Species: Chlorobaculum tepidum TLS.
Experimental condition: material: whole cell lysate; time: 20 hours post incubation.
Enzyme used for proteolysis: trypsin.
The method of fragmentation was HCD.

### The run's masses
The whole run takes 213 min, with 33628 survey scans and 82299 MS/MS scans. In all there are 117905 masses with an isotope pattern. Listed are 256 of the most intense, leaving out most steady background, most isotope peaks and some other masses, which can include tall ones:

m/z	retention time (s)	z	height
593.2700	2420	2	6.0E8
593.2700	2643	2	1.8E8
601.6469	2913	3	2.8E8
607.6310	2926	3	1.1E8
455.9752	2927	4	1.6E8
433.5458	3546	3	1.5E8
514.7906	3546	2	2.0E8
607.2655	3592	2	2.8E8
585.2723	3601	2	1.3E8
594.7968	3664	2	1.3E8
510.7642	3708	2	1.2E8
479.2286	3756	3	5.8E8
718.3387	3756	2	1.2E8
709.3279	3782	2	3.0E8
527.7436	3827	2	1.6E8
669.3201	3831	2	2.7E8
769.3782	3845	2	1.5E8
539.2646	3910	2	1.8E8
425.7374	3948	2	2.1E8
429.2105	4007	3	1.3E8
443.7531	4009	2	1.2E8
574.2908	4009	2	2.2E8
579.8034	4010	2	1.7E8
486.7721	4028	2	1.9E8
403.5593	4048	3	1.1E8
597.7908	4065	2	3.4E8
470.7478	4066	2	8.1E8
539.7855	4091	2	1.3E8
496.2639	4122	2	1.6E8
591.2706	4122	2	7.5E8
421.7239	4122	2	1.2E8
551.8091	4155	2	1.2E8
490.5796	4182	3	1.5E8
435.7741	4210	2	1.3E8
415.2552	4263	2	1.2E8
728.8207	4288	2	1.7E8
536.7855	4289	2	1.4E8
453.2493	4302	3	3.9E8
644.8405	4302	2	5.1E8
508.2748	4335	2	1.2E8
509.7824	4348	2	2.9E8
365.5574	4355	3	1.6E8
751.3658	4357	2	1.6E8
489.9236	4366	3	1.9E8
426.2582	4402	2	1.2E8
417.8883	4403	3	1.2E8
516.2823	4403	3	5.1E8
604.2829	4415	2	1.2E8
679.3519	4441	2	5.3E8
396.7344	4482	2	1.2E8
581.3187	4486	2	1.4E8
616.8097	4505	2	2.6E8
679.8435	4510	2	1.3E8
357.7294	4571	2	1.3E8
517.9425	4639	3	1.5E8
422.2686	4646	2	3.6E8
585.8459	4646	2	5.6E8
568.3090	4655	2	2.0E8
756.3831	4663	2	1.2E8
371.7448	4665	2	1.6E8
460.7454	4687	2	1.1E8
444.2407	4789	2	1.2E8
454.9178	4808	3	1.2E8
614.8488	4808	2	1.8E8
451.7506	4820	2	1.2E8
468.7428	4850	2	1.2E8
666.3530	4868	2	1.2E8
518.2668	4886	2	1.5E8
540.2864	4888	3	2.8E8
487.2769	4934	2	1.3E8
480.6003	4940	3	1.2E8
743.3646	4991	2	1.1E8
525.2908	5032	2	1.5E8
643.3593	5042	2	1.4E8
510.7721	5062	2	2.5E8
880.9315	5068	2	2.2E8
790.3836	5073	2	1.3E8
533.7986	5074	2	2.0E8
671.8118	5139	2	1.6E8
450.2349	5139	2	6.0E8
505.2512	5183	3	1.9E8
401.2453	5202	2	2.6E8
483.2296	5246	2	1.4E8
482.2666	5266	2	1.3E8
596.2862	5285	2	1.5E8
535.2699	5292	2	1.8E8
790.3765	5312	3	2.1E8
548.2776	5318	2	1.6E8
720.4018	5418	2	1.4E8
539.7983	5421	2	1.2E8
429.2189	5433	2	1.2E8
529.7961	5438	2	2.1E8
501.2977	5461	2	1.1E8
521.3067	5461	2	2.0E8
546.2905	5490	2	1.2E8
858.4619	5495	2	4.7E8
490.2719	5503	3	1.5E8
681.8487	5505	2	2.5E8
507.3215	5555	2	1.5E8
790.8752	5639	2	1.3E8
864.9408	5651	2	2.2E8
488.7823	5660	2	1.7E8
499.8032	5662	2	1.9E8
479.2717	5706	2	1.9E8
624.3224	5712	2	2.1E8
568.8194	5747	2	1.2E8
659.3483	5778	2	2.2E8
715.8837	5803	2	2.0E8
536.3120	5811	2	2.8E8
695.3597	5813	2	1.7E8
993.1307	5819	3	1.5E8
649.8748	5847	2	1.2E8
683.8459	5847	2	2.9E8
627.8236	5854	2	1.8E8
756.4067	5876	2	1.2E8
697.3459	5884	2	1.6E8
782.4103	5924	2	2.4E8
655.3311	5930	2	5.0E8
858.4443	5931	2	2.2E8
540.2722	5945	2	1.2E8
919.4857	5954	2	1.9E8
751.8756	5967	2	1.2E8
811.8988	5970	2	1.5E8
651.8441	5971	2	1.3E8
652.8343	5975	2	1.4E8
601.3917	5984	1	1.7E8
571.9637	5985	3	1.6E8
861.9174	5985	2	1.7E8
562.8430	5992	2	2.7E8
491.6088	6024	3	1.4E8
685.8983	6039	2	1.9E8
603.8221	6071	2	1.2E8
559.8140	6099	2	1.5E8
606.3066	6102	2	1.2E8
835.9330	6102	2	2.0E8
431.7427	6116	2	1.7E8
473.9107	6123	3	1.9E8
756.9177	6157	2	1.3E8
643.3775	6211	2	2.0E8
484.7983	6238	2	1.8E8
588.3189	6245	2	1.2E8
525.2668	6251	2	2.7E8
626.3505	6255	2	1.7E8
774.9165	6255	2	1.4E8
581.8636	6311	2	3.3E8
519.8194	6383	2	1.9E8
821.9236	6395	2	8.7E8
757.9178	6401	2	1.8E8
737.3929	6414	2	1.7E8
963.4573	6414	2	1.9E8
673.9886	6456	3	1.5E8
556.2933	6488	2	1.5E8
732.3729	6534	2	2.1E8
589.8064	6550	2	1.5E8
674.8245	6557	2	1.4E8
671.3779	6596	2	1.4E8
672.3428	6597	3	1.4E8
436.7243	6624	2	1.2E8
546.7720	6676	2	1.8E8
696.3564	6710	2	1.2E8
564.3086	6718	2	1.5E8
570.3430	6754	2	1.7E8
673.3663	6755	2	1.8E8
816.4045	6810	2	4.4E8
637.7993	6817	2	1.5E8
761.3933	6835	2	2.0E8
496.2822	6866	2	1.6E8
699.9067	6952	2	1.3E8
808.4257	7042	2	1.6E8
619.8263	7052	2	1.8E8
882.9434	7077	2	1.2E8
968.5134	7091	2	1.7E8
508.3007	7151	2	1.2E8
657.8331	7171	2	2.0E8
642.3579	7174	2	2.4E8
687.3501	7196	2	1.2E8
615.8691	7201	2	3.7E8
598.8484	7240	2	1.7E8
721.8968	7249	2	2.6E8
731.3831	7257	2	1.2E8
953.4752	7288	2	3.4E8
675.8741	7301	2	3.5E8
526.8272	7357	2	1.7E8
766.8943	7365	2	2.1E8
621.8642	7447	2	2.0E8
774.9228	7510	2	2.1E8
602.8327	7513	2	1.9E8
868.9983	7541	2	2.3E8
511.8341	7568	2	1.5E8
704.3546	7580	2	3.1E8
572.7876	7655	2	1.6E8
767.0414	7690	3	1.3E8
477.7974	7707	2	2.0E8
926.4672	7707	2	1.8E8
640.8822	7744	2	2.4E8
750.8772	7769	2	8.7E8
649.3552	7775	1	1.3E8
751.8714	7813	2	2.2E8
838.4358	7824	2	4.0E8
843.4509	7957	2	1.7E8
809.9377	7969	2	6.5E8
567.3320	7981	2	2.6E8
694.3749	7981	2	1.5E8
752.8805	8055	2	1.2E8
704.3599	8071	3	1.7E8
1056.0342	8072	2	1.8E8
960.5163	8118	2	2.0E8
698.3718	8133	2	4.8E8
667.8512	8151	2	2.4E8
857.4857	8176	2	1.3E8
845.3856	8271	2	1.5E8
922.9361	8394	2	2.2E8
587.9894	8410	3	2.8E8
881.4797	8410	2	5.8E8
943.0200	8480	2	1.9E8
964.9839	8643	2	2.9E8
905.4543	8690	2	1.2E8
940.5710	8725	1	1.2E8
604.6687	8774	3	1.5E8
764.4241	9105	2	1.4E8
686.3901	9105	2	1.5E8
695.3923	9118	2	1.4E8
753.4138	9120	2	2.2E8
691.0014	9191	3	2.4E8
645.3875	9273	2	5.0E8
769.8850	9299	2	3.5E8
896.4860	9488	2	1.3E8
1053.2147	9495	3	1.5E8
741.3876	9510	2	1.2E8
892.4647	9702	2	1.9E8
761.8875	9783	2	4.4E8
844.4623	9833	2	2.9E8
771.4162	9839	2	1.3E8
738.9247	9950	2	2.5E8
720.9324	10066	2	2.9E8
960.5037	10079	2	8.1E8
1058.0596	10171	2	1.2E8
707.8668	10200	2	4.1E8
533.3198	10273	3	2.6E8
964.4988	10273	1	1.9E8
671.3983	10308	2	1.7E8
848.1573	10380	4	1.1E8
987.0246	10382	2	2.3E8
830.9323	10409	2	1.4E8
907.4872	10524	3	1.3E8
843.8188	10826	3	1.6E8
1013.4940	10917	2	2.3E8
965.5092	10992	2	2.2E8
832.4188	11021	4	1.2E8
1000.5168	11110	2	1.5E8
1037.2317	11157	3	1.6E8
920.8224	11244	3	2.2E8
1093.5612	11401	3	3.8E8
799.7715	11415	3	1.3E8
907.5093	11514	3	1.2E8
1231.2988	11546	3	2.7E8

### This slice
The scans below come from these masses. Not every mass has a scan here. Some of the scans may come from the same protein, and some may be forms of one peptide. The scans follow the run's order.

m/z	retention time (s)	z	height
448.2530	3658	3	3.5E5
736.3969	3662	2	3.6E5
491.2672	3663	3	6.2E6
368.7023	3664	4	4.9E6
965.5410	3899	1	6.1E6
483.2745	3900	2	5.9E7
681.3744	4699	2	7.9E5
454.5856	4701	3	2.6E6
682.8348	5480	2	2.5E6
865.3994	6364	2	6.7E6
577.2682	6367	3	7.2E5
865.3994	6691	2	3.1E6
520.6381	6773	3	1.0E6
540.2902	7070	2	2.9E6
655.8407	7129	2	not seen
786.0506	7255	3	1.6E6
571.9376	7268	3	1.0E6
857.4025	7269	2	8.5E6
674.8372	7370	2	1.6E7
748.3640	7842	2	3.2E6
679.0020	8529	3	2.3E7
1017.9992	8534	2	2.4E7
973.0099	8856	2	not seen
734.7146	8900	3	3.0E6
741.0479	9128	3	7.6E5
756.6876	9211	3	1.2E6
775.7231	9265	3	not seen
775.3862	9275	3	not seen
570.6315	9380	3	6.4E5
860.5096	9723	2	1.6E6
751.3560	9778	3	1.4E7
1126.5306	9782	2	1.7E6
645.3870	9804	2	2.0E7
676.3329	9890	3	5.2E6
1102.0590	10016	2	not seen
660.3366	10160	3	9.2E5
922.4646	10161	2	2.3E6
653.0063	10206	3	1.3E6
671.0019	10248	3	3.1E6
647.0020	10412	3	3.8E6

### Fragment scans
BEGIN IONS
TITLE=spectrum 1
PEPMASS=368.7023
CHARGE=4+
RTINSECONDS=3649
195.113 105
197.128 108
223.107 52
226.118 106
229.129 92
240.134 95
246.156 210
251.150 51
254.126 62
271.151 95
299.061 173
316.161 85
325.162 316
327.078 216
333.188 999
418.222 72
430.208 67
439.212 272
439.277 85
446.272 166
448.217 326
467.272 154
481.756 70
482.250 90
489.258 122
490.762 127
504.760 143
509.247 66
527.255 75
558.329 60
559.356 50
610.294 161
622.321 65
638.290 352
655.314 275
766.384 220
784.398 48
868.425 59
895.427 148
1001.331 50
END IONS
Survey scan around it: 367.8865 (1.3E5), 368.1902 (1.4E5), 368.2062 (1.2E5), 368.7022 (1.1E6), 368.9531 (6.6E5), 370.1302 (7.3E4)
Labelled peaks: {"y(2)": 246.156, "y(3)": 333.188, "y(4)": 446.272, "y(5)": 559.356, "b(5)": 527.255, "b(7)": 784.398, "y(2)-NH3": 229.129, "y(3)-NH3": 316.161, "b(3)-H2O": 325.162, "b(5)-H2O": 509.247, "b(6)-H2O": 638.290, "b(7)-H2O": 766.384, "b(8)-H2O": 895.427, "b(8)-H2O²⁺": 448.217, "b(9)-H2O²⁺": 504.760}
Rank 1: EGRPSEKEILSAR (near certain, 99%)
From: Polyribonucleotide nucleotidyltransferase (pnp, Q8KBY3)

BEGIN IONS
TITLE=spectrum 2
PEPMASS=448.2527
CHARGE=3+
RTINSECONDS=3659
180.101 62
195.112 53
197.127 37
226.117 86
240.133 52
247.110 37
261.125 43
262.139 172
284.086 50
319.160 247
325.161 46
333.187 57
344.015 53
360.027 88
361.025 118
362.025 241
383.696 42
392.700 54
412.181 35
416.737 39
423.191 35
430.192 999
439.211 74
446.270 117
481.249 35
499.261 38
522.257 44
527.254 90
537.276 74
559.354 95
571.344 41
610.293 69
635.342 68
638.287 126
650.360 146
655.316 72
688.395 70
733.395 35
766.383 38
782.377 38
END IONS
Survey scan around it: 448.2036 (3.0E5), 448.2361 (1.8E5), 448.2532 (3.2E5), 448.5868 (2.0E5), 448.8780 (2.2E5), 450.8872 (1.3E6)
Compared with scan 1, the neutral mass is about 129.04 Da lighter. The peaks in common include that scan's y(3), y(4) and y(5).
Labelled peaks: {"y(3)": 333.187, "y(4)": 446.270, "y(5)": 559.354, "y(6)": 688.395, "b(5)": 527.254, "b(7)²⁺": 392.700, "b(7)-H2O": 766.383, "b(7)-H2O²⁺": 383.696, "a(5)": 499.261}
Rank 1: GRPSEKEILSAR (very likely, 90%)
From: Polyribonucleotide nucleotidyltransferase (pnp, Q8KBY3)

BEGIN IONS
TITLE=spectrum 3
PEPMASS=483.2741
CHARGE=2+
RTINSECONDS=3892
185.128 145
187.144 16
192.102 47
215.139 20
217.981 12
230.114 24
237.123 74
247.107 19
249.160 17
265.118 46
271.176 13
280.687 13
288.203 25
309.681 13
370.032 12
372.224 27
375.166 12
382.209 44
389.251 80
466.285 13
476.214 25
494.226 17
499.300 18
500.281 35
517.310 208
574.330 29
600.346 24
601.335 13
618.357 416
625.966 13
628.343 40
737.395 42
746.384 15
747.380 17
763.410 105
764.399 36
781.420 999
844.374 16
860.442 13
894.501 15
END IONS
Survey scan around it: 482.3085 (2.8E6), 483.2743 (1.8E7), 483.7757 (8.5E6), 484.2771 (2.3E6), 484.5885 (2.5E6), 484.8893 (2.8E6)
Labelled peaks: {"y(2)": 288.203, "y(3)": 389.251, "y(4)": 517.310, "y(5)": 618.357, "y(5)²⁺": 309.681, "y(6)": 781.420, "y(7)": 894.501, "b(2)": 185.128, "y(2)-NH3": 271.176, "y(3)-NH3": 372.224, "y(4)-H2O": 499.300, "y(4)-NH3": 500.281, "y(5)-H2O": 600.346, "y(5)-NH3": 601.335, "y(6)-H2O": 763.410, "y(6)-NH3": 764.399, "y(6)-H2O²⁺": 382.209, "int. TI-CO": 187.144, "int. TI": 215.139, "int. TQ": 230.114, "int. YT-CO": 237.123, "int. YT-H2O": 247.107, "int. YT": 265.118, "int. YTQT": 494.226}
Rank 1: AIYTQTIR (near certain, 99%)
From: Polyribonucleotide nucleotidyltransferase (pnp, Q8KBY3)

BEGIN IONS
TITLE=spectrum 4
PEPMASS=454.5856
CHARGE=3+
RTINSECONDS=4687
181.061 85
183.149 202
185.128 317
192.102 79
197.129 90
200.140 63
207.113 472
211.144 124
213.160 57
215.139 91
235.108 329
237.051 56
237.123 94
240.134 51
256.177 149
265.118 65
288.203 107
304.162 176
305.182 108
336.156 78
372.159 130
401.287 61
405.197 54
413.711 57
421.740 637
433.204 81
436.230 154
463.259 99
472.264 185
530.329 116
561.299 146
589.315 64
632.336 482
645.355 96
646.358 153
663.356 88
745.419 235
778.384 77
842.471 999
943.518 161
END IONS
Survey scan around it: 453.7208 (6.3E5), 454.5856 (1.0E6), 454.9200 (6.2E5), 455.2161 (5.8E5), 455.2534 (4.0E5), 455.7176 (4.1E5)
Labelled peaks: {"y(2)": 304.162, "y(3)": 433.204, "y(4)": 561.299, "y(5)": 632.336, "y(6)": 745.419, "y(7)": 842.471, "y(7)²⁺": 421.740, "y(8)": 943.518, "y(8)²⁺": 472.264, "y(10)²⁺": 589.315, "b(2)": 185.128, "y(8)-H2O²⁺": 463.259, "int. PL-CO": 183.149, "int. AK": 200.140, "int. AY-CO": 207.113, "int. PL": 211.144, "int. AY": 235.108, "int. YT-CO": 237.123, "int. YT": 265.118, "int. AYT": 336.156}
Rank 1: ALAYTPLAKEER (near certain, 99%)
From: Polyribonucleotide nucleotidyltransferase (pnp, Q8KBY3)

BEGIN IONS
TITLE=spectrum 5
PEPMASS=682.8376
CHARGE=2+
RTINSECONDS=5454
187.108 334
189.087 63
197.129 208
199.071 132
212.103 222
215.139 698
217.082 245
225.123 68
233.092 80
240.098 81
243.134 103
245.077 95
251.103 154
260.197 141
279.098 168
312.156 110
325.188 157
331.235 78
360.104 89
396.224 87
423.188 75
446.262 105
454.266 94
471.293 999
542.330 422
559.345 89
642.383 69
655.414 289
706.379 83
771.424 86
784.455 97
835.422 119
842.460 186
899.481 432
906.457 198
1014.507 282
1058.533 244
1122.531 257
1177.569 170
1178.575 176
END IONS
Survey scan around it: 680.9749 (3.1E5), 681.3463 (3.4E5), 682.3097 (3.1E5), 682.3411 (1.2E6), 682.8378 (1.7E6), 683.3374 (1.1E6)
Labelled peaks: {"y(2)": 260.197, "y(3)": 331.235, "y(4)": 446.262, "y(5)": 559.345, "y(6)": 706.379, "y(7)": 835.422, "y(8)": 906.457, "y(10)": 1122.531, "b(2)": 243.134, "y(6)-CH4SO": 642.383, "y(7)-CH4SO": 771.424, "y(8)-CH4SO": 842.460, "y(10)-CH4SO": 1058.533, "b(2)-H2O": 225.123, "b(3)-H2O": 312.156, "a(2)": 215.139}
Rank 1: EISEAEM(ox)LDAIK (near certain, 99%)
From: Polyribonucleotide nucleotidyltransferase (pnp, Q8KBY3)
Looks chimeric with: SVYDNEIAPNLK [z=2] - b(2) 187.108, y(4) 471.293, y(5) 542.330, y(6) 655.414, y(7) 784.455

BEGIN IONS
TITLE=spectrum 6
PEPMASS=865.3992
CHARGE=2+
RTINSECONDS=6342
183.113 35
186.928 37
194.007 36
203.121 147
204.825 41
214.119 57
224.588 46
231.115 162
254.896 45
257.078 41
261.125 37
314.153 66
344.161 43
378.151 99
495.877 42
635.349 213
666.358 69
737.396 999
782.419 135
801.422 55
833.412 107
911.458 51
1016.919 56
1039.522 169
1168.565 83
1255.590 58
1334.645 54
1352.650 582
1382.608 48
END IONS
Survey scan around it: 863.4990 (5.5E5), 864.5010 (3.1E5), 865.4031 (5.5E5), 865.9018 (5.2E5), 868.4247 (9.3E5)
Labelled peaks: {"y(5)": 635.349, "y(6)": 782.419, "y(7)": 911.458, "y(8)": 1039.522, "y(9)": 1168.565, "y(10)": 1255.590, "y(11)": 1352.650, "b(2)": 231.115, "b(3)": 378.151, "y(11)-H2O": 1334.645, "b(3)-CH4SO": 314.153, "a(2)": 203.121, "int. PY": 261.125, "int. VM(ox)P": 344.161}
Rank 1: MVM(ox)PSEQEFPYTVR (near certain, 98%)
From: Polyribonucleotide nucleotidyltransferase (pnp, Q8KBY3)

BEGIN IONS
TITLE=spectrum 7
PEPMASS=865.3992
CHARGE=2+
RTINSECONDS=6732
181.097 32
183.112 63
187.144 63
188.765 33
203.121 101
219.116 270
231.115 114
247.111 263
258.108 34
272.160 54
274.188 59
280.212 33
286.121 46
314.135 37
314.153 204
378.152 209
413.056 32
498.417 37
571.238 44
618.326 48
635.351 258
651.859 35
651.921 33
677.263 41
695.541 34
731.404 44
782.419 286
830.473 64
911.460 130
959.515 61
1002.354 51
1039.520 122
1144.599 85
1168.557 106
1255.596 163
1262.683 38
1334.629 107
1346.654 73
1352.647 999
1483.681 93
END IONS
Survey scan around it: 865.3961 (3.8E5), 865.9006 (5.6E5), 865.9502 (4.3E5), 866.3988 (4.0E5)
Same precursor as scan 6, but 6 min later. A modification may sit on another residue here, which would move the fragments between the two sites. Recurring here: scan 6's b(3), y(5), y(6), y(7), y(8), y(9), y(10) and y(11).
Labelled peaks: {"y(2)": 274.188, "y(5)": 635.351, "y(6)": 782.419, "y(7)": 911.460, "y(8)": 1039.520, "y(9)": 1168.557, "y(10)": 1255.596, "y(11)": 1352.647, "y(12)": 1483.681, "b(2)": 247.111, "b(3)": 378.152, "y(5)-NH3": 618.326, "y(11)-H2O": 1334.629, "b(2)-CH4SO": 183.112, "b(3)-CH4SO": 314.153, "a(2)": 219.116, "int. VM-CO": 203.121, "int. VM": 231.115, "int. EQ": 258.108, "int. PSE": 314.135, "int. PSEQE": 571.238}
Rank 1: M(ox)VMPSEQEFPYTVR (very likely, 95%)
From: Polyribonucleotide nucleotidyltransferase (pnp, Q8KBY3)

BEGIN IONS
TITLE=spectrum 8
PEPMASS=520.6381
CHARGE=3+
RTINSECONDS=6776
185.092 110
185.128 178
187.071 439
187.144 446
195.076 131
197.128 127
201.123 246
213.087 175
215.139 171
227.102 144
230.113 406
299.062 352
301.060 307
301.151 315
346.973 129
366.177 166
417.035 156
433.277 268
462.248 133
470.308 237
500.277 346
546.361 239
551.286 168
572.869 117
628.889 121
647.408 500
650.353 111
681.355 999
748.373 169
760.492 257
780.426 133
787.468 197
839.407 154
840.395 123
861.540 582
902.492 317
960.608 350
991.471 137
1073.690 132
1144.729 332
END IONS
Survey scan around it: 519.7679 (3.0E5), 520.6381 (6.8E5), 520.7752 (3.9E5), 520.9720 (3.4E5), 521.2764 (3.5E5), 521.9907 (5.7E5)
Labelled peaks: {"y(4)": 433.277, "y(5)": 546.361, "y(6)": 647.408, "y(7)": 760.492, "y(8)": 861.540, "y(9)": 960.608, "y(10)": 1073.690, "y(11)": 1144.729, "y(11)²⁺": 572.869, "b(2)": 187.071, "b(7)-H2O": 681.355, "int. AL": 185.128, "int. TL-CO": 187.144, "int. TL-H2O": 197.128, "int. VT": 201.123, "int. TL": 215.139, "int. TQ": 230.113, "int. TQA": 301.151}
Rank 1: GETQALVTLTLGTKK (near certain, 99%)
From: Polyribonucleotide nucleotidyltransferase (pnp, Q8KBY3)

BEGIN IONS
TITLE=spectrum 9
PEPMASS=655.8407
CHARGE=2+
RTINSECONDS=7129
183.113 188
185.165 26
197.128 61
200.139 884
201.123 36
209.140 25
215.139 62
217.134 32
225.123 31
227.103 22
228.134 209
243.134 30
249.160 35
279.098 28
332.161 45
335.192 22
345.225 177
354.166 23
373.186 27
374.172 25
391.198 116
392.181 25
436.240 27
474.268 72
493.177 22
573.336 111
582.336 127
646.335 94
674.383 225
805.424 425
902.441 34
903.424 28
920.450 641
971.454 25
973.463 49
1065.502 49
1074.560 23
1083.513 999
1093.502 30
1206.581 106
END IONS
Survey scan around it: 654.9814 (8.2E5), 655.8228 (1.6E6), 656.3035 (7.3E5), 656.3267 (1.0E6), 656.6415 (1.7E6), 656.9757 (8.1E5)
Labelled peaks: no assignments
Rank 1: no reliable match
Some peaks fit a peptide that may have been co-isolated: NLYDMTVEGIR [z=2] - b(2) 228.134, y(3) 345.225, b(3) 391.198, y(4) 474.268, y(5) 573.336, y(6) 674.383, y(7) 805.424, y(8) 920.450, y(9) 1083.513

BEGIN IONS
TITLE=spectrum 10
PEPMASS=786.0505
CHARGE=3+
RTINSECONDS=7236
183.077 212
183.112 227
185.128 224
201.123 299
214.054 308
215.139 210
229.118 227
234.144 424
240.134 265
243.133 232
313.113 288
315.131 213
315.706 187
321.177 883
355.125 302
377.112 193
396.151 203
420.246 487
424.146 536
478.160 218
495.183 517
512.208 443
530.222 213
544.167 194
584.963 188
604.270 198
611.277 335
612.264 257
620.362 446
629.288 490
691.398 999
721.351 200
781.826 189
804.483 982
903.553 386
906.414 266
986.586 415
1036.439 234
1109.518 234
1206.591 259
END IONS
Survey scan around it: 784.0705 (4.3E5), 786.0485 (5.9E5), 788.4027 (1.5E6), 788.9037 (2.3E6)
Labelled peaks: {"y(2)": 234.144, "y(3)": 321.177, "y(4)": 420.246, "y(6)": 620.362, "y(7)": 691.398, "y(8)": 804.483, "y(9)": 903.553, "b(3)": 315.131, "b(6)": 530.222, "b(7)": 629.288, "y(10)-CH4SO": 986.586, "b(2)-NH3": 183.077, "b(4)-NH3": 355.125, "b(6)-H2O": 512.208, "b(7)-H2O": 611.277, "b(7)-NH3": 612.264, "int. VT-H2O": 183.112, "int. LA": 185.128, "int. VT": 201.123, "int. M(ox)ND": 377.112, "int. TM(ox)ND": 478.160}
Rank 1: QADGSAVVTM(ox)NDTM(ox)VLATVVSSK (very likely, 90%)
From: Polyribonucleotide nucleotidyltransferase (pnp, Q8KBY3)

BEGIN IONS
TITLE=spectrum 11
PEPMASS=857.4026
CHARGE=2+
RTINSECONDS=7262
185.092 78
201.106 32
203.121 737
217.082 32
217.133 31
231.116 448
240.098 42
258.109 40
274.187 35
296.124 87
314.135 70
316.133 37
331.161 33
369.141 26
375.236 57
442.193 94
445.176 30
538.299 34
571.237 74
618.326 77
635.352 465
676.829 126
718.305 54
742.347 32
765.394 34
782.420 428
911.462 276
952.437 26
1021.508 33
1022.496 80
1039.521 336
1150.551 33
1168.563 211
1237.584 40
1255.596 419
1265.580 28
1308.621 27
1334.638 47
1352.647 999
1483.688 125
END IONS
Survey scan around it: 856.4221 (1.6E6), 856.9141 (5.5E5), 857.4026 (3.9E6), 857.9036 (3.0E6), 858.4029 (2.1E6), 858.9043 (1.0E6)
Against scan 6, the neutral mass is about 15.99 Da lighter. The peaks in common include that scan's b(2), y(5), y(6), y(7), y(8), y(9), y(10) and y(11).
Labelled peaks: {"y(2)": 274.187, "y(3)": 375.236, "y(4)": 538.299, "y(5)": 635.352, "y(6)": 782.420, "y(7)": 911.462, "y(8)": 1039.521, "y(9)": 1168.563, "y(10)": 1255.596, "y(11)": 1352.647, "y(11)²⁺": 676.829, "y(12)": 1483.688, "y(12)²⁺": 742.347, "b(2)": 231.116, "y(5)-NH3": 618.326, "y(6)-NH3": 765.394, "y(8)-H2O": 1021.508, "y(8)-NH3": 1022.496, "y(9)-H2O": 1150.551, "y(10)-H2O": 1237.584, "y(11)-H2O": 1334.638, "a(2)": 203.121, "int. PS": 185.092, "int. SE": 217.082, "int. EQ-H2O": 240.098, "int. EQ": 258.109, "int. PSE-H2O": 296.124, "int. PSE": 314.135, "int. MPS": 316.133, "int. PSEQ": 442.193, "int. MPSE": 445.176, "int. PSEQE": 571.237, "int. PSEQEF": 718.305}
Rank 1: MVMPSEQEFPYTVR (near certain, 99%)
From: Polyribonucleotide nucleotidyltransferase (pnp, Q8KBY3)

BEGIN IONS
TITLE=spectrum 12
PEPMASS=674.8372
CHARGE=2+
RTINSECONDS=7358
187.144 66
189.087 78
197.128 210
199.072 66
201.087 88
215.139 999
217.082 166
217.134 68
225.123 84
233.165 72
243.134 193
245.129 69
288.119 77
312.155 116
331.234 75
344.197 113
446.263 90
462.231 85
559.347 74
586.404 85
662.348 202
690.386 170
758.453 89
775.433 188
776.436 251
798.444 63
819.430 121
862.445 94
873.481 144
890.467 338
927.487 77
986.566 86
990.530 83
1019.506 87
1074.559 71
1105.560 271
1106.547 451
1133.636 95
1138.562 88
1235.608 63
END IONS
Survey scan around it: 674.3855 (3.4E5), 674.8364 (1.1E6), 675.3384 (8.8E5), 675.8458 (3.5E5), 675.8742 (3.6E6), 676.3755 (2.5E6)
Against scan 5, this peptide measures about 16.00 Da lighter. Recurring here: that scan's b(2), y(3), y(4) and y(5). Shifted by that mass: scan 5's y(6) to 690.386, y(7) to 819.430, y(8) to 890.467, y(10) to 1106.547.
Labelled peaks: {"y(3)": 331.234, "y(4)": 446.263, "y(5)": 559.347, "y(6)": 690.386, "y(7)": 819.430, "y(8)": 890.467, "y(9)": 1019.506, "y(10)": 1106.547, "b(2)": 243.134, "b(2)-H2O": 225.123, "b(3)-H2O": 312.155, "a(2)": 215.139, "int. SE-CO": 189.087, "int. SE-H2O": 199.072, "int. EA": 201.087, "int. SE": 217.082, "int. SEA": 288.119}
Rank 1: EISEAEMLDAIK (near certain, 99%)
From: Polyribonucleotide nucleotidyltransferase (pnp, Q8KBY3)

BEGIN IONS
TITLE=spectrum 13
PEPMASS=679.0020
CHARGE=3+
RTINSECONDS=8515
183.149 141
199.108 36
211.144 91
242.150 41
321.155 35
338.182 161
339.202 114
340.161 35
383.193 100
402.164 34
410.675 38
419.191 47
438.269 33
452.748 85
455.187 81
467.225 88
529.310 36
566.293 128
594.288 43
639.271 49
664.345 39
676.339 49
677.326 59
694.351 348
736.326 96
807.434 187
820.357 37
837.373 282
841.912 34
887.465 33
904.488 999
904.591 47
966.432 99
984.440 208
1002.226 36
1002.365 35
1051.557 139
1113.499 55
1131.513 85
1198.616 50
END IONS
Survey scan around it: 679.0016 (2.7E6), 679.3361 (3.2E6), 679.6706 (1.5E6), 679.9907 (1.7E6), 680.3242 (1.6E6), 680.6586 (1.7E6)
Labelled peaks: {"y(2)": 338.182, "y(3)": 467.225, "y(4)": 566.293, "y(5)": 694.351, "y(6)": 807.434, "y(7)": 904.488, "y(7)²⁺": 452.748, "y(8)": 1051.557, "y(9)": 1198.616, "b(2)": 199.108, "b(4)": 383.193, "b(6)": 594.288, "b(8)": 837.373, "b(9)": 984.440, "b(10)": 1131.513, "y(2)-NH3": 321.155, "y(5)-H2O": 676.339, "y(5)-NH3": 677.326, "y(7)-NH3": 887.465, "b(9)-H2O": 966.432, "b(10)-H2O": 1113.499, "int. PL-CO": 183.149, "int. PL": 211.144, "int. LQ": 242.150, "int. PLQ": 339.202, "int. PNQ": 340.161, "int. PLQV": 438.269, "int. PNQD": 455.187, "int. PSPNQD": 639.271}
Rank 1: TPPSPNQDFFPLQVEYR (near certain, 99%)
From: Polyribonucleotide nucleotidyltransferase (pnp, Q8KBY3)

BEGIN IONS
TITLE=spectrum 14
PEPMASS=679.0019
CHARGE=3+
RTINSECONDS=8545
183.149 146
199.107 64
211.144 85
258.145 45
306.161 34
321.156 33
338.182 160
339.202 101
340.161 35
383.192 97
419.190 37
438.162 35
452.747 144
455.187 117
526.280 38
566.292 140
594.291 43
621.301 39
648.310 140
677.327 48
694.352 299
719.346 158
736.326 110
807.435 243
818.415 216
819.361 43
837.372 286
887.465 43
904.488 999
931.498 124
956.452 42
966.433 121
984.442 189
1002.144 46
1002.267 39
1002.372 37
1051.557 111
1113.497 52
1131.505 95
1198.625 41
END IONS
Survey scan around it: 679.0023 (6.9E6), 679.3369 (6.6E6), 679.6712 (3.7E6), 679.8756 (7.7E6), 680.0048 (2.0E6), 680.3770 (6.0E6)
Same precursor as scan 13. Recurring here: scan 13's y(2), y(4), y(5), y(6), y(7), y(7)²⁺, y(8) and y(9).
Labelled peaks: {"y(2)": 338.182, "y(4)": 566.292, "y(5)": 694.352, "y(6)": 807.435, "y(7)": 904.488, "y(7)²⁺": 452.747, "y(8)": 1051.557, "y(8)²⁺": 526.280, "y(9)": 1198.625, "b(2)": 199.107, "b(4)": 383.192, "b(6)": 594.291, "b(8)": 837.372, "b(9)": 984.442, "b(10)": 1131.505, "y(2)-NH3": 321.156, "y(5)-NH3": 677.327, "y(7)-NH3": 887.465, "b(8)-H2O": 819.361, "b(9)-H2O": 966.433, "b(10)-H2O": 1113.497, "a(9)": 956.452, "int. PL-CO": 183.149, "int. PL": 211.144, "int. PLQ": 339.202, "int. PNQ": 340.161, "int. PNQD": 455.187, "int. PPSPNQ": 621.301}
Rank 1: TPPSPNQDFFPLQVEYR (near certain, 99%)
From: Polyribonucleotide nucleotidyltransferase (pnp, Q8KBY3)

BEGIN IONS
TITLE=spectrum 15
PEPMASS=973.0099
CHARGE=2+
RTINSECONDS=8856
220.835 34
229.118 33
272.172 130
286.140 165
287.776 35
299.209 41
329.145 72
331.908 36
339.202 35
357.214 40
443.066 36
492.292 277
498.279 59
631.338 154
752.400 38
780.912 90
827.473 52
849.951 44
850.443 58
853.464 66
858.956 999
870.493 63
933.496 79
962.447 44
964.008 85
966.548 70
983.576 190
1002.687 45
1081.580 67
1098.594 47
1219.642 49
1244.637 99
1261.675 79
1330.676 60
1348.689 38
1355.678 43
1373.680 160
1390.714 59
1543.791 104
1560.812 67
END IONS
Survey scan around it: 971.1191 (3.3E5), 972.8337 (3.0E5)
Labelled peaks: {"y(2)": 272.172, "y(7)": 870.493, "y(8)": 983.576, "y(8)²⁺": 492.292, "y(9)": 1098.594, "y(10)": 1261.675, "y(10)²⁺": 631.338, "y(11)": 1390.714, "y(12)²⁺": 752.400, "y(13)": 1560.812, "y(13)²⁺": 780.912, "y(15)²⁺": 858.956, "b(2)": 229.118, "b(3)": 286.140, "b(9)": 962.447, "y(4)-NH3": 498.279, "y(7)-NH3": 853.464, "y(8)-NH3": 966.548, "y(9)-NH3": 1081.580, "y(10)-NH3": 1244.637, "y(11)-NH3": 1373.680, "y(13)-NH3": 1543.791, "y(15)-H2O²⁺": 849.951, "y(15)-NH3²⁺": 850.443, "precursor-H2O²⁺": 964.008, "int. DGVG": 329.145}
Rank 1: LDGVGIEYDINQISRPR (near certain, 99%)
From: Sulfite reductase, dissimilatory-type, alpha subunit (dsrA-1, Q8K5E9)

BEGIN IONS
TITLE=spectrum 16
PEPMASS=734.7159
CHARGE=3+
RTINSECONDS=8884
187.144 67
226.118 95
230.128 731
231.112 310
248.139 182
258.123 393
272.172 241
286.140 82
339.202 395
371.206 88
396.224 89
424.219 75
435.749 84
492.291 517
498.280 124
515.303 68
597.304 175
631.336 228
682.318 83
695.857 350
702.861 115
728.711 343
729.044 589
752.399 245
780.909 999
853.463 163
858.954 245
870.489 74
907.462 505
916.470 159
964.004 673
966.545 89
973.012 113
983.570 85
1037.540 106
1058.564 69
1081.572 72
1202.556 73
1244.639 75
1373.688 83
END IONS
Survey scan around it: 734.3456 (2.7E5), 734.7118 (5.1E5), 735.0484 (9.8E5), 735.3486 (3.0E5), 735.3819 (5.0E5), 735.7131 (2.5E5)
Labelled peaks: no assignments
Rank 1: no confident match

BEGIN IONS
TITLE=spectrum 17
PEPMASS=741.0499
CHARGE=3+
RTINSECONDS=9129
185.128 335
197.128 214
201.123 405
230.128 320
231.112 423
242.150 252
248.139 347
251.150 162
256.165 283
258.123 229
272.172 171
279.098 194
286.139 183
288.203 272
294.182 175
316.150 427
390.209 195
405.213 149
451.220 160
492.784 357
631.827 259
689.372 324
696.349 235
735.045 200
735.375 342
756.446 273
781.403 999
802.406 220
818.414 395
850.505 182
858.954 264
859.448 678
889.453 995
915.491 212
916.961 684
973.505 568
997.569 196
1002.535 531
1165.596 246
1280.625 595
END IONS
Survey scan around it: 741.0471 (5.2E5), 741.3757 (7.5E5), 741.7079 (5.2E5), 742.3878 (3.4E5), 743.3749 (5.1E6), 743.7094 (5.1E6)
Labelled peaks: {"y(2)": 272.172, "y(6)": 756.446, "y(8)²⁺": 492.784, "y(10)²⁺": 631.827, "y(11)²⁺": 696.349, "y(13)²⁺": 781.403, "y(15)²⁺": 859.448, "y(16)²⁺": 916.961, "y(17)²⁺": 973.505, "b(2)-H2O": 258.123, "a(2)": 248.139, "precursor-H2O³⁺": 735.045, "precursor-NH3³⁺": 735.375, "int. LDG": 286.139}
Rank 1: QFLDGVGIEYDIN(deam)QISRPR (very likely, 90%) / QFLDGVGIEYDINQ(deam)ISRPR (long shot, 5%)
The site of the modification is ambiguous.
From: Sulfite reductase, dissimilatory-type, alpha subunit (dsrA-1, Q8K5E9)

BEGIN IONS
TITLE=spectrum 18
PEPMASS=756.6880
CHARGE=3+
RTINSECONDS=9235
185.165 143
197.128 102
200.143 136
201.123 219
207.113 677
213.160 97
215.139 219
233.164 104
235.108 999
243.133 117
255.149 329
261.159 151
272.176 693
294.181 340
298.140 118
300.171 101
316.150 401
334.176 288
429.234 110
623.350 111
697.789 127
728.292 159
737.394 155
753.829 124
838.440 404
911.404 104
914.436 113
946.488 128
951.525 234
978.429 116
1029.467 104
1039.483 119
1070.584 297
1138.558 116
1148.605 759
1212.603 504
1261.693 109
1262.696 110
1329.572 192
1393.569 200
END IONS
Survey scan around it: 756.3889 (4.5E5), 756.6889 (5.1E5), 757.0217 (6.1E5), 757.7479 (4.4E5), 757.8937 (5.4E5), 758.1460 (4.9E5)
Labelled peaks: {"y(2)": 294.181, "y(6)": 728.292, "y(8)": 978.429, "y(12)": 1393.569, "y(13)²⁺": 753.829, "y(16)²⁺": 911.404, "b(2)": 235.108, "b(3)": 334.176, "y(8)-CH4SO": 914.436, "y(9)-CH4SO": 1029.467, "y(12)-CH4SO": 1329.572, "a(2)": 207.113, "int. LSD-H2O": 298.140, "int. LSD": 316.150, "int. LSDI": 429.234}
Rank 1: YAVLSDILGNEDHLGDM(ox)DFK (very likely, 90%)
From: Polyribonucleotide nucleotidyltransferase (pnp, Q8KBY3)

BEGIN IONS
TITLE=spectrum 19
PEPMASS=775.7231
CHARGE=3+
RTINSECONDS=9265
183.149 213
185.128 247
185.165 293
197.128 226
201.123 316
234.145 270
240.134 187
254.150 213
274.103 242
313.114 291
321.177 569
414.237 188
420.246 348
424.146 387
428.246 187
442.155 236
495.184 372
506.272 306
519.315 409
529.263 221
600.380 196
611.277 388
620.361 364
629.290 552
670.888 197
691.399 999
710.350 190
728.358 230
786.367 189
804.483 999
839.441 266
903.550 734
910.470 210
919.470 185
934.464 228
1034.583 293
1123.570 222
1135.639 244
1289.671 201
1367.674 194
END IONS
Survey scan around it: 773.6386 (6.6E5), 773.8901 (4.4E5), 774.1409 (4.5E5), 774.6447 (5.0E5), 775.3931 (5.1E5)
Labelled peaks: {"y(2)": 234.145, "y(3)": 321.177, "y(4)": 420.246, "y(5)": 519.315, "y(6)": 620.361, "y(7)": 691.399, "y(8)": 804.483, "y(9)": 903.550, "y(10)": 1034.583, "y(11)": 1135.639, "b(7)": 629.290, "b(8)": 728.358, "b(5)-NH3": 442.155, "b(7)-H2O": 611.277, "b(8)-H2O": 710.350, "int. LA": 185.128, "int. VT": 201.123}
Rank 1: QADGSAVVTMNDTMVLATVVSSK with an M+1 precursor (near certain, 98%)
From: Polyribonucleotide nucleotidyltransferase (pnp, Q8KBY3)

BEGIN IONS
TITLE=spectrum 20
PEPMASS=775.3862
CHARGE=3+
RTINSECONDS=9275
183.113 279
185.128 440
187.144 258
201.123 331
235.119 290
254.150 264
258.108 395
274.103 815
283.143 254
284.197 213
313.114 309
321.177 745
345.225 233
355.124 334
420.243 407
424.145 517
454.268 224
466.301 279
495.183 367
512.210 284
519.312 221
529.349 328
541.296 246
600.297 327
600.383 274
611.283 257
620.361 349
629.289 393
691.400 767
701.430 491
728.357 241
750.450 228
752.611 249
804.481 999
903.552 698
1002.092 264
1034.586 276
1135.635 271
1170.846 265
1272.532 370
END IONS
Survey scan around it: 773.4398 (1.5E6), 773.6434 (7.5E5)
Relative to scan 10, the neutral mass is about 31.99 Da lighter. Recurring here: that scan's b(7), y(3), y(4), y(6), y(7), y(8) and y(9).
Labelled peaks: {"y(3)": 321.177, "y(4)": 420.243, "y(5)": 519.312, "y(6)": 620.361, "y(7)": 691.400, "y(8)": 804.481, "y(9)": 903.552, "y(10)": 1034.586, "y(11)": 1135.635, "b(7)": 629.289, "b(8)": 728.357, "b(4)-NH3": 355.124, "b(6)-H2O": 512.210, "b(7)-H2O": 611.283, "int. VT-H2O": 183.113, "int. LA": 185.128, "int. VT": 201.123, "int. VLA": 284.197}
Rank 1: QADGSAVVTMNDTMVLATVVSSK (near certain, 99%)
From: Polyribonucleotide nucleotidyltransferase (pnp, Q8KBY3)

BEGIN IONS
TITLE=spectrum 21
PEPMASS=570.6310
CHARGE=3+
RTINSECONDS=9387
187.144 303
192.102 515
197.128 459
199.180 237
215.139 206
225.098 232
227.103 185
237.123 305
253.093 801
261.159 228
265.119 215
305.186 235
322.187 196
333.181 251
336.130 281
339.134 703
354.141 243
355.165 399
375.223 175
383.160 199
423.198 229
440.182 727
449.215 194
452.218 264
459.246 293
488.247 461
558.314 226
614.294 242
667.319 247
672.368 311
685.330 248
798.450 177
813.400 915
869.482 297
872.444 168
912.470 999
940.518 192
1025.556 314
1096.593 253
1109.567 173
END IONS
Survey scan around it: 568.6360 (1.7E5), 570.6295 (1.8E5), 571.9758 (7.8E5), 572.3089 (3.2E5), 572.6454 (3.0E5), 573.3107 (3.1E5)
Labelled peaks: {"y(4)": 488.247, "y(6)": 672.368, "y(8)": 872.444, "b(10)": 1109.567}
Rank 1: LHILDVM(ox)AEAIPESR (very likely, 90%)
From: Polyribonucleotide nucleotidyltransferase (pnp, Q8KBY3)

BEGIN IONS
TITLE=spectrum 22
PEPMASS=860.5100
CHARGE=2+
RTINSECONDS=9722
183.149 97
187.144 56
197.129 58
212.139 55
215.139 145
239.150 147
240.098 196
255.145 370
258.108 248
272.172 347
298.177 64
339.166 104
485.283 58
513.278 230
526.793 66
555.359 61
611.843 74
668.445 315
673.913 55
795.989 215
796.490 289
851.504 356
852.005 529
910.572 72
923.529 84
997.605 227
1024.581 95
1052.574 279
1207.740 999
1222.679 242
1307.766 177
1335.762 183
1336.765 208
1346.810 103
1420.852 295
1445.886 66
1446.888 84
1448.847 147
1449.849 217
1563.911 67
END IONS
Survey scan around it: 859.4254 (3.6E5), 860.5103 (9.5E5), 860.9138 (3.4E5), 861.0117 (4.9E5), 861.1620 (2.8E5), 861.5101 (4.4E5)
Labelled peaks: {"y(2)": 272.172, "y(5)": 555.359, "y(6)": 668.445, "y(8)": 910.572, "y(9)": 997.605, "y(11)": 1207.740, "y(14)²⁺": 795.989, "b(2)": 258.108, "b(4)": 513.278, "b(8)": 923.529, "b(9)": 1052.574, "b(9)²⁺": 526.793, "b(11)": 1222.679, "b(11)²⁺": 611.843, "b(12)": 1335.762, "b(13)": 1448.847, "y(2)-NH3": 255.145, "y(12)-NH3": 1346.810, "y(12)-NH3²⁺": 673.913, "y(13)-NH3": 1445.886, "b(2)-H2O": 240.098, "b(3)-H2O": 339.166, "a(4)": 485.283, "a(9)": 1024.581, "a(12)": 1307.766, "a(13)": 1420.852, "precursor-H2O²⁺": 851.504, "int. PIS": 298.177, "y(14)²⁺ isotope": 796.490, "precursor-H2O²⁺ isotope": 852.005, "b(12) isotope": 1336.765, "y(13)-NH3 isotope": 1446.888, "b(13) isotope": 1449.849}
Rank 1: EQVRPISIELGLIPR (near certain, 99%)
From: Polyribonucleotide nucleotidyltransferase (pnp, Q8KBY3)

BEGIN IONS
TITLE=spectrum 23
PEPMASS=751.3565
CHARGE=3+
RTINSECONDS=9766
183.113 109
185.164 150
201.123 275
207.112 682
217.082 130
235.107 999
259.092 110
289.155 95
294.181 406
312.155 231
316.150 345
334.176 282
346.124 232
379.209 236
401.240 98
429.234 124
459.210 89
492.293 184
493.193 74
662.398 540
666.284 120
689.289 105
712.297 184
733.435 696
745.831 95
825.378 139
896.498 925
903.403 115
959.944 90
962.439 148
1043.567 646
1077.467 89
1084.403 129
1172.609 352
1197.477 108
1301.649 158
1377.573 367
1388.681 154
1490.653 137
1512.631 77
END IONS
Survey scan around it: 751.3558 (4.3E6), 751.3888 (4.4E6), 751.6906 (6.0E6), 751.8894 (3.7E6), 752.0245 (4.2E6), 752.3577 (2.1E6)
Compared with scan 18, the neutral mass is about 15.99 Da lighter. Recurring here: scan 18's b(2), b(3) and y(2). Shifted by that mass, divided by the ion's charge: that scan's y(6) to 712.297, y(8) to 962.439, y(12) to 1377.573, y(13)²⁺ to 745.831, y(16)²⁺ to 903.403.
Labelled peaks: {"y(2)": 294.181, "y(6)": 712.297, "y(7)": 825.378, "y(8)": 962.439, "y(9)": 1077.467, "y(12)": 1377.573, "y(12)²⁺": 689.289, "y(13)": 1490.653, "y(13)²⁺": 745.831, "y(16)²⁺": 903.403, "y(17)²⁺": 959.944, "b(2)": 235.107, "b(3)": 334.176, "a(2)": 207.112, "int. LSD": 316.150, "int. LSDI": 429.234}
Rank 1: YAVLSDILGNEDHLGDMDFK (near certain, 99%)
From: Polyribonucleotide nucleotidyltransferase (pnp, Q8KBY3)

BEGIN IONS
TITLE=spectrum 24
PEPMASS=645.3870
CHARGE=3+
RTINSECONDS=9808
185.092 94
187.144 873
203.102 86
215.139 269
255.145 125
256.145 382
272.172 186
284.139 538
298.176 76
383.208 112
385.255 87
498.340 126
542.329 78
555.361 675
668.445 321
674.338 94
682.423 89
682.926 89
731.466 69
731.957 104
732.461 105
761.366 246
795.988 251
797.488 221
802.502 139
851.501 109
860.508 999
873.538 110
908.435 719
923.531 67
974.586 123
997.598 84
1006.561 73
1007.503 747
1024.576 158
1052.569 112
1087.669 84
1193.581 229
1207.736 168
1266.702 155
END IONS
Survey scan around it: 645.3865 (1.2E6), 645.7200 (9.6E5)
Relative to scan 22, the neutral mass is about 214.13 Da heavier. The peaks in common include that scan's y(2), y(5), y(6), y(9), y(11) and y(14)²⁺. Moved by the same mass: scan 22's b(9) to 1266.702 (b(11) here).
Labelled peaks: {"y(2)": 272.172, "y(3)": 385.255, "y(4)": 498.340, "y(5)": 555.361, "y(6)": 668.445, "y(7)": 797.488, "y(9)": 997.598, "y(11)": 1207.736, "y(12)²⁺": 682.423, "y(13)²⁺": 731.957, "y(14)²⁺": 795.988, "y(15)²⁺": 860.508, "b(2)": 215.139, "b(9)": 1024.576, "b(11)": 1266.702, "y(2)-NH3": 255.145, "y(15)-H2O²⁺": 851.501, "b(9)-H2O": 1006.561, "a(2)": 187.144, "int. PIS": 298.176, "y(12)²⁺ isotope": 682.926, "y(13)²⁺ isotope": 732.461}
Rank 1: TLEQVRPISIELGLIPR (near certain, 99%)
From: Polyribonucleotide nucleotidyltransferase (pnp, Q8KBY3)
Looks chimeric with: TTLTAAITSVLAK [z=2] - b(2) 203.102, y(7) 731.466, y(8) 802.502, y(9) 873.538, y(10) 974.586, y(11) 1087.669

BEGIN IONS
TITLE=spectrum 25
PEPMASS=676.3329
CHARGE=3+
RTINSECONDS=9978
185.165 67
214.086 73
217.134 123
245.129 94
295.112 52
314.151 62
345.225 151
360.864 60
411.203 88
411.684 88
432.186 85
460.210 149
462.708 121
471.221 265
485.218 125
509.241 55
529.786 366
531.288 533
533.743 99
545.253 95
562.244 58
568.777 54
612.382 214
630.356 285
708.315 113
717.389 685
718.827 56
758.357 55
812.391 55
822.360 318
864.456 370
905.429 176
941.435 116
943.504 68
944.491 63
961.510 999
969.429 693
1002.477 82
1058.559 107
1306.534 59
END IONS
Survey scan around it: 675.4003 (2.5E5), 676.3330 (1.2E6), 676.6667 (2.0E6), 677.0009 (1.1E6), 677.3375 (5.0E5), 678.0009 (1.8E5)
Labelled peaks: {"y(3)": 345.225, "y(5)": 531.288, "y(6)": 630.356, "y(7)": 717.389, "y(8)": 864.456, "y(9)": 961.510, "y(10)": 1058.559, "y(10)²⁺": 529.786, "b(2)": 295.112, "b(4)": 545.253, "b(5)": 708.315, "b(6)": 822.360, "b(6)²⁺": 411.684, "b(7)": 969.429, "b(7)²⁺": 485.218, "b(8)²⁺": 533.743, "y(9)-H2O": 943.504, "y(9)-NH3": 944.491, "b(6)-CH4SO": 758.357, "b(7)-CH4SO": 905.429, "b(8)-CH4SO": 1002.477, "a(7)": 941.435, "int. FP-CO": 217.134, "int. FP": 245.129, "int. HYNF": 562.244}
Rank 1: FM(ox)LHYNFPPFSVGEIGR (near certain, 99%)
From: Polyribonucleotide nucleotidyltransferase (pnp, Q8KBY3)

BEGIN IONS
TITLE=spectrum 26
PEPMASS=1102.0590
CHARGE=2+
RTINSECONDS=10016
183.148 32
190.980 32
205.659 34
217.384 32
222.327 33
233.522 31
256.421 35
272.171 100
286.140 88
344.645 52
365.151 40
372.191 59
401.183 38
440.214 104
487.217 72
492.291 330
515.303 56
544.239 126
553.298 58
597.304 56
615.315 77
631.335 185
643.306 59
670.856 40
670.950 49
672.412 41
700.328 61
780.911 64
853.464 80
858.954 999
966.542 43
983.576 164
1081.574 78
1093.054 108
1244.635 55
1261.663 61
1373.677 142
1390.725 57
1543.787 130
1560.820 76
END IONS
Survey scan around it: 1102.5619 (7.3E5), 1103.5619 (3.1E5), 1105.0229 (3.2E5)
Against scan 15, the neutral mass is about 258.10 Da heavier. The peaks in common include scan 15's y(2), y(8), y(10), y(10)²⁺, y(13), y(13)²⁺ and y(15)²⁺. Moved by the same mass: scan 15's b(2) to 487.217 (b(4) here), b(3) to 544.239 (b(5) here).
Labelled peaks: {"y(2)": 272.171, "y(4)": 515.303, "y(8)": 983.576, "y(10)": 1261.663, "y(10)²⁺": 631.335, "y(13)": 1560.820, "y(13)²⁺": 780.911, "y(15)²⁺": 858.954, "b(3)": 372.191, "b(4)": 487.217, "b(5)": 544.239, "b(6)": 643.306, "b(7)": 700.328, "y(7)-NH3": 853.464, "y(8)-NH3": 966.542, "y(9)-NH3": 1081.574, "y(10)-NH3": 1244.635, "y(11)-NH3": 1373.677, "y(13)-NH3": 1543.787, "a(6)": 615.315, "precursor-H2O²⁺": 1093.054, "int. LDG": 286.140}
Rank 1: (pyro)-QFLDGVGIEYDINQISRPR (near certain, 99%)
From: Sulfite reductase, dissimilatory-type, alpha subunit (dsrA-1, Q8K5E9)

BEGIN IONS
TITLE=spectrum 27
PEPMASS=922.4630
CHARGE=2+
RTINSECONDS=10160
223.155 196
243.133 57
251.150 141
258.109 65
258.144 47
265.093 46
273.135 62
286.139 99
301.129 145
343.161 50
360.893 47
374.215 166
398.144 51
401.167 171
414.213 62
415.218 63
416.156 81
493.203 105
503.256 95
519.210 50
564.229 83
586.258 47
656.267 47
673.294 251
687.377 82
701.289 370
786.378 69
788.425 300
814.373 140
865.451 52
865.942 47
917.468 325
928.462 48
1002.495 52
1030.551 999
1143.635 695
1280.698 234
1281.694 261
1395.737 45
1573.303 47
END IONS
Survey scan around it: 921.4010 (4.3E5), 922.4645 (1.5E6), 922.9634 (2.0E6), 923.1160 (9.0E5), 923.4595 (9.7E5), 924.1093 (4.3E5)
Labelled peaks: {"y(3)": 374.215, "y(4)": 503.256, "y(6)": 687.377, "y(7)": 788.425, "y(8)": 917.468, "y(9)": 1030.551, "y(10)": 1143.635, "y(11)": 1280.698, "b(3)": 286.139, "b(4)": 401.167, "b(5)": 564.229, "b(6)": 701.289, "b(7)": 814.373, "a(3)": 258.144, "a(6)": 673.294, "a(7)": 786.378, "int. HI-CO": 223.155, "int. LE": 243.133, "int. HI": 251.150, "int. EQ": 258.109, "int. YH-CO": 273.135, "int. YH": 301.129, "int. YHI": 414.213, "int. LETA": 415.218, "int. DYH": 416.156, "y(11) isotope": 1281.694}
Rank 1: DGLDYHILETALEQAR (near certain, 99%)
From: Polyribonucleotide nucleotidyltransferase (pnp, Q8KBY3)

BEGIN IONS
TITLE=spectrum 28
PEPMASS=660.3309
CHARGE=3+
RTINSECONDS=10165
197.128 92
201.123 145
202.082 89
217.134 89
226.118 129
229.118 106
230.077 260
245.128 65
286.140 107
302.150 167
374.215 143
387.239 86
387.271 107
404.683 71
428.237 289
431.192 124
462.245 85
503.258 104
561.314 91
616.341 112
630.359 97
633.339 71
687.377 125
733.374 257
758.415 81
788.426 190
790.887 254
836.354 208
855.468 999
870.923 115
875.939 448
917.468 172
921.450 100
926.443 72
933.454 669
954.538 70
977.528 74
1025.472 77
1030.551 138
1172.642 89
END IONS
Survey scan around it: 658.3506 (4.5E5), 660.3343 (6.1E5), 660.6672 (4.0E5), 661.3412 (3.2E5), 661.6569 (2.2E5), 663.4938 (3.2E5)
Against scan 27, this peptide measures about 135.06 Da heavier. The two peak together, so the shorter may have broken off the longer in the ion source. The peaks in common include that scan's y(3), y(4), y(6), y(7), y(8) and y(9). Shifted by that mass: that scan's b(6) to 836.354 (b(7) here).
Labelled peaks: {"y(3)": 374.215, "y(4)": 503.258, "y(5)": 616.341, "y(6)": 687.377, "y(7)": 788.426, "y(8)": 917.468, "y(9)": 1030.551, "y(13)²⁺": 790.887, "y(15)²⁺": 875.939, "y(16)²⁺": 933.454, "b(2)": 229.118, "b(3)": 286.140, "b(7)": 836.354, "a(2)": 201.123}
Rank 1: IDGLDYHILETALEQAR with a sodium ion in place of a proton (+21.982 Da); the site is not settled (very likely, 90%)
From: Polyribonucleotide nucleotidyltransferase (pnp, Q8KBY3)

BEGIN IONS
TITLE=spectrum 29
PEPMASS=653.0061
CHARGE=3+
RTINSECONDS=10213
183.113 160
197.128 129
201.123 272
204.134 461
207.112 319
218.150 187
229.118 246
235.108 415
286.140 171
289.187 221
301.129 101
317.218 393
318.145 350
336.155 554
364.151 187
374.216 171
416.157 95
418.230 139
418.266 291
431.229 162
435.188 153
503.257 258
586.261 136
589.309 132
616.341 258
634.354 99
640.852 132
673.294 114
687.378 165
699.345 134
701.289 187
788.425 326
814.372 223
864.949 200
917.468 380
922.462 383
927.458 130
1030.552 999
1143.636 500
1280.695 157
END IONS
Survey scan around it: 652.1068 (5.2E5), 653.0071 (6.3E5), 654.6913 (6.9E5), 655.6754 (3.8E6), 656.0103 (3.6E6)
Compared with scan 28, this peptide measures about 21.97 Da lighter. The peaks in common include that scan's b(3), y(3), y(4), y(5), y(6), y(7), y(8) and y(9). Shifted by that mass, divided by the ion's charge: that scan's b(7) to 814.372, y(15)²⁺ to 864.949, y(16)²⁺ to 922.462.
Labelled peaks: {"y(3)": 374.216, "y(4)": 503.257, "y(5)": 616.341, "y(6)": 687.378, "y(7)": 788.425, "y(8)": 917.468, "y(9)": 1030.552, "y(10)": 1143.636, "y(11)": 1280.695, "y(11)²⁺": 640.852, "y(15)²⁺": 864.949, "y(16)²⁺": 922.462, "b(2)": 229.118, "b(3)": 286.140, "b(7)": 814.372, "b(8)": 927.458, "a(2)": 201.123, "int. YH": 301.129, "int. DYH": 416.157}
Rank 1: IDGLDYHILETALEQAR (near certain, 99%)
From: Polyribonucleotide nucleotidyltransferase (pnp, Q8KBY3)

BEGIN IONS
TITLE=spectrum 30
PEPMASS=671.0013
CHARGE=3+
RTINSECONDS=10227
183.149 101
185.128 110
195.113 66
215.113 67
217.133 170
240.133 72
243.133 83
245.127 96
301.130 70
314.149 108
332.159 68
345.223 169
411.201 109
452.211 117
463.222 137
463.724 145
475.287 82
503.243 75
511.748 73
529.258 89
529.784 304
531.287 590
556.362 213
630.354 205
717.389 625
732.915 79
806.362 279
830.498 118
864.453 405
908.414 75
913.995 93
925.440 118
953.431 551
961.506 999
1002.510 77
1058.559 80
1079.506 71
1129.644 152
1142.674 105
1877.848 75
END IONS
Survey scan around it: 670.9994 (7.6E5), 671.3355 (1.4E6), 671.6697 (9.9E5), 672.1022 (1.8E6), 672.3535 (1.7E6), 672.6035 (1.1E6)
Compared with scan 25, this peptide measures about 15.99 Da lighter. The peaks in common include that scan's y(3), y(5), y(6), y(7), y(8), y(9), y(10) and y(10)²⁺. Shifted by that mass: scan 25's b(4) to 529.258, b(6) to 806.362, b(7) to 953.431.
Labelled peaks: {"y(3)": 345.223, "y(5)": 531.287, "y(6)": 630.354, "y(7)": 717.389, "y(8)": 864.453, "y(9)": 961.506, "y(10)": 1058.559, "y(10)²⁺": 529.784, "b(4)": 529.258, "b(6)": 806.362, "b(7)": 953.431, "y(2)-NH3": 215.113, "a(7)": 925.440, "int. PP": 195.113, "int. FP-CO": 217.133, "int. EI": 243.133, "int. FP": 245.127, "int. HY": 301.130, "int. PFS-H2O": 314.149, "int. PFS": 332.159}
Rank 1: FMLHYNFPPFSVGEIGR (near certain, 99%)
From: Polyribonucleotide nucleotidyltransferase (pnp, Q8KBY3)

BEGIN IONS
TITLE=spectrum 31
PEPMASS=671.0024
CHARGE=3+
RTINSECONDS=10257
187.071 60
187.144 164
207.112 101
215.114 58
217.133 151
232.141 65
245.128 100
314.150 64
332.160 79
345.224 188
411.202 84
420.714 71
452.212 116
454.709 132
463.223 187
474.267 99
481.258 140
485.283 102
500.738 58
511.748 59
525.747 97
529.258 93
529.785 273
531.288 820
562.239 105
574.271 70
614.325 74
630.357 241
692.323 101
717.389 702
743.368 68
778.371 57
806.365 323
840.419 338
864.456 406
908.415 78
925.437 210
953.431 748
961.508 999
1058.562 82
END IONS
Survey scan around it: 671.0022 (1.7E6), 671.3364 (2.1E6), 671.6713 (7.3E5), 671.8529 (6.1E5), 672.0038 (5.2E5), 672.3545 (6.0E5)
The same precursor as scan 30. Shared peaks include scan 30's y(3), y(5), y(6), y(7), y(8), y(9), y(10) and y(10)²⁺.
Labelled peaks: {"y(2)": 232.141, "y(3)": 345.224, "y(4)": 474.267, "y(5)": 531.288, "y(6)": 630.357, "y(7)": 717.389, "y(8)": 864.456, "y(9)": 961.508, "y(9)²⁺": 481.258, "y(10)": 1058.562, "y(10)²⁺": 529.785, "b(4)": 529.258, "b(5)": 692.323, "b(6)": 806.365, "b(7)": 953.431, "b(8)²⁺": 525.747, "b(9)²⁺": 574.271, "y(2)-NH3": 215.114, "a(6)": 778.371, "a(7)": 925.437, "int. GE": 187.071, "int. FP-CO": 217.133, "int. FP": 245.128, "int. PFS-H2O": 314.150, "int. PFS": 332.160, "int. HYNF": 562.239}
Rank 1: FMLHYNFPPFSVGEIGR (near certain, 99%)
From: Polyribonucleotide nucleotidyltransferase (pnp, Q8KBY3)

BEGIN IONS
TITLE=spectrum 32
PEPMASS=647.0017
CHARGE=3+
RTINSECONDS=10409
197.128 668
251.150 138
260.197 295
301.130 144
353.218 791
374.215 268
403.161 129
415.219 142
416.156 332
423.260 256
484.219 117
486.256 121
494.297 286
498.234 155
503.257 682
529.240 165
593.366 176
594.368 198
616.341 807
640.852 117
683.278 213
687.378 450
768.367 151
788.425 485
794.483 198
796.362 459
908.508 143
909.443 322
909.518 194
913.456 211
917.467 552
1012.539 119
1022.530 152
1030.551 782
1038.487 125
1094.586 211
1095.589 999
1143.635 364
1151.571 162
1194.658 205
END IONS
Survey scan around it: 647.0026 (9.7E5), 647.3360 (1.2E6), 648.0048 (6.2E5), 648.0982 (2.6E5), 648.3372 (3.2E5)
Labelled peaks: {"y(3)": 374.215, "y(4)": 503.257, "y(5)": 616.341, "y(6)": 687.378, "y(7)": 788.425, "y(8)": 917.467, "y(9)": 1030.551, "y(10)": 1143.635, "y(11)²⁺": 640.852, "y(16)²⁺": 913.456, "b(7)": 796.362, "b(8)": 909.443, "b(9)": 1022.530, "b(10)": 1151.571, "y(9)-H2O": 1012.539, "a(7)": 768.367, "int. HI": 251.150, "int. YH": 301.130, "int. LETA": 415.219, "int. DYH": 416.156, "int. LDYH": 529.240}
Rank 1: ID(-h2o)GLDYHILETALEQAR (toss-up, 45%) / IDGLD(-h2o)YHILETALEQAR (toss-up, 45%)
The site of the modification is ambiguous.
From: Polyribonucleotide nucleotidyltransferase (pnp, Q8KBY3)

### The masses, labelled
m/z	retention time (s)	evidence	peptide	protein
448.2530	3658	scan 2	GRPSEKEILSAR	pnp
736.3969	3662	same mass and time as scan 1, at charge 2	EGRPSEKEILSAR	pnp
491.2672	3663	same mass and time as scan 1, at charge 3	EGRPSEKEILSAR	pnp
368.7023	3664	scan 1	EGRPSEKEILSAR	pnp
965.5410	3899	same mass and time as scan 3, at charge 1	AIYTQTIR	pnp
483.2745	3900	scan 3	AIYTQTIR	pnp
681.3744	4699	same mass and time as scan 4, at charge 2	ALAYTPLAKEER	pnp
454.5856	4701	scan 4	ALAYTPLAKEER	pnp
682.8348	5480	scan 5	EISEAEM(ox)LDAIK	pnp
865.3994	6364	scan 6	MVM(ox)PSEQEFPYTVR	pnp
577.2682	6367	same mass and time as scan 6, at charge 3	MVM(ox)PSEQEFPYTVR	pnp
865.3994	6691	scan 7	M(ox)VMPSEQEFPYTVR	pnp
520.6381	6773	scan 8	GETQALVTLTLGTKK	pnp
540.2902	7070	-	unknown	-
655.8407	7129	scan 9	unknown	-
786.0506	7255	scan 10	QADGSAVVTM(ox)NDTM(ox)VLATVVSSK	pnp
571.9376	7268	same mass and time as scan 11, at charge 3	MVMPSEQEFPYTVR	pnp
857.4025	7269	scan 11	MVMPSEQEFPYTVR	pnp
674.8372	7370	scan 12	EISEAEMLDAIK	pnp
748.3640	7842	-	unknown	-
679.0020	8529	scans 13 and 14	TPPSPNQDFFPLQVEYR	pnp
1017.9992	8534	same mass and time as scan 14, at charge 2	TPPSPNQDFFPLQVEYR	pnp
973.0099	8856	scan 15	LDGVGIEYDINQISRPR	dsrA-1
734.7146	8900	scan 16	unknown	-
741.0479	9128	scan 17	QFLDGVGIEYDIN(deam)QISRPR (site uncertain)	dsrA-1
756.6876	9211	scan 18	YAVLSDILGNEDHLGDM(ox)DFK	pnp
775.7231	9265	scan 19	QADGSAVVTMNDTMVLATVVSSK with an M+1 precursor	pnp
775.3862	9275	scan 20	QADGSAVVTMNDTMVLATVVSSK	pnp
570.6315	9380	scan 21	LHILDVM(ox)AEAIPESR	pnp
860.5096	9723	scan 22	EQVRPISIELGLIPR	pnp
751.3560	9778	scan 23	YAVLSDILGNEDHLGDMDFK	pnp
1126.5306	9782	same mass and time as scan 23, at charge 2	YAVLSDILGNEDHLGDMDFK	pnp
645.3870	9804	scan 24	TLEQVRPISIELGLIPR	pnp
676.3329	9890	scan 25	FM(ox)LHYNFPPFSVGEIGR	pnp
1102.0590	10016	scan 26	(pyro)-QFLDGVGIEYDINQISRPR	dsrA-1
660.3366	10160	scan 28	IDGLDYHILETALEQAR + a sodium ion in place of a proton (+21.982 Da) (site open)	pnp
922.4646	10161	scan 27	DGLDYHILETALEQAR	pnp
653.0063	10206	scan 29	IDGLDYHILETALEQAR	pnp
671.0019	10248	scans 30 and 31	FMLHYNFPPFSVGEIGR	pnp
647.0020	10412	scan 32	ID(-h2o)GLDYHILETALEQAR (site uncertain)	pnp

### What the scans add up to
- Scans 1, 2, 3, 4, 5, 6, 7, 8, 10, 11, 12, 13, 14, 18, 19, 20, 21, 22, 23, 24, 25, 27, 28, 29, 30, 31 and 32: 16 peptides of Polyribonucleotide nucleotidyltransferase (pnp, Q8KBY3). These scans cover residues 25-64, 81-93, 195-206, 256-267, 273-280, 337-353, 363-377, 393-409, 430-443, 492-511, 528-544 and 548-562 of its 733 residues.
- Scans 15, 17 and 26: 2 peptides of Sulfite reductase, dissimilatory-type, alpha subunit (dsrA-1, Q8K5E9). These scans cover residues 389-407 of its 416 residues.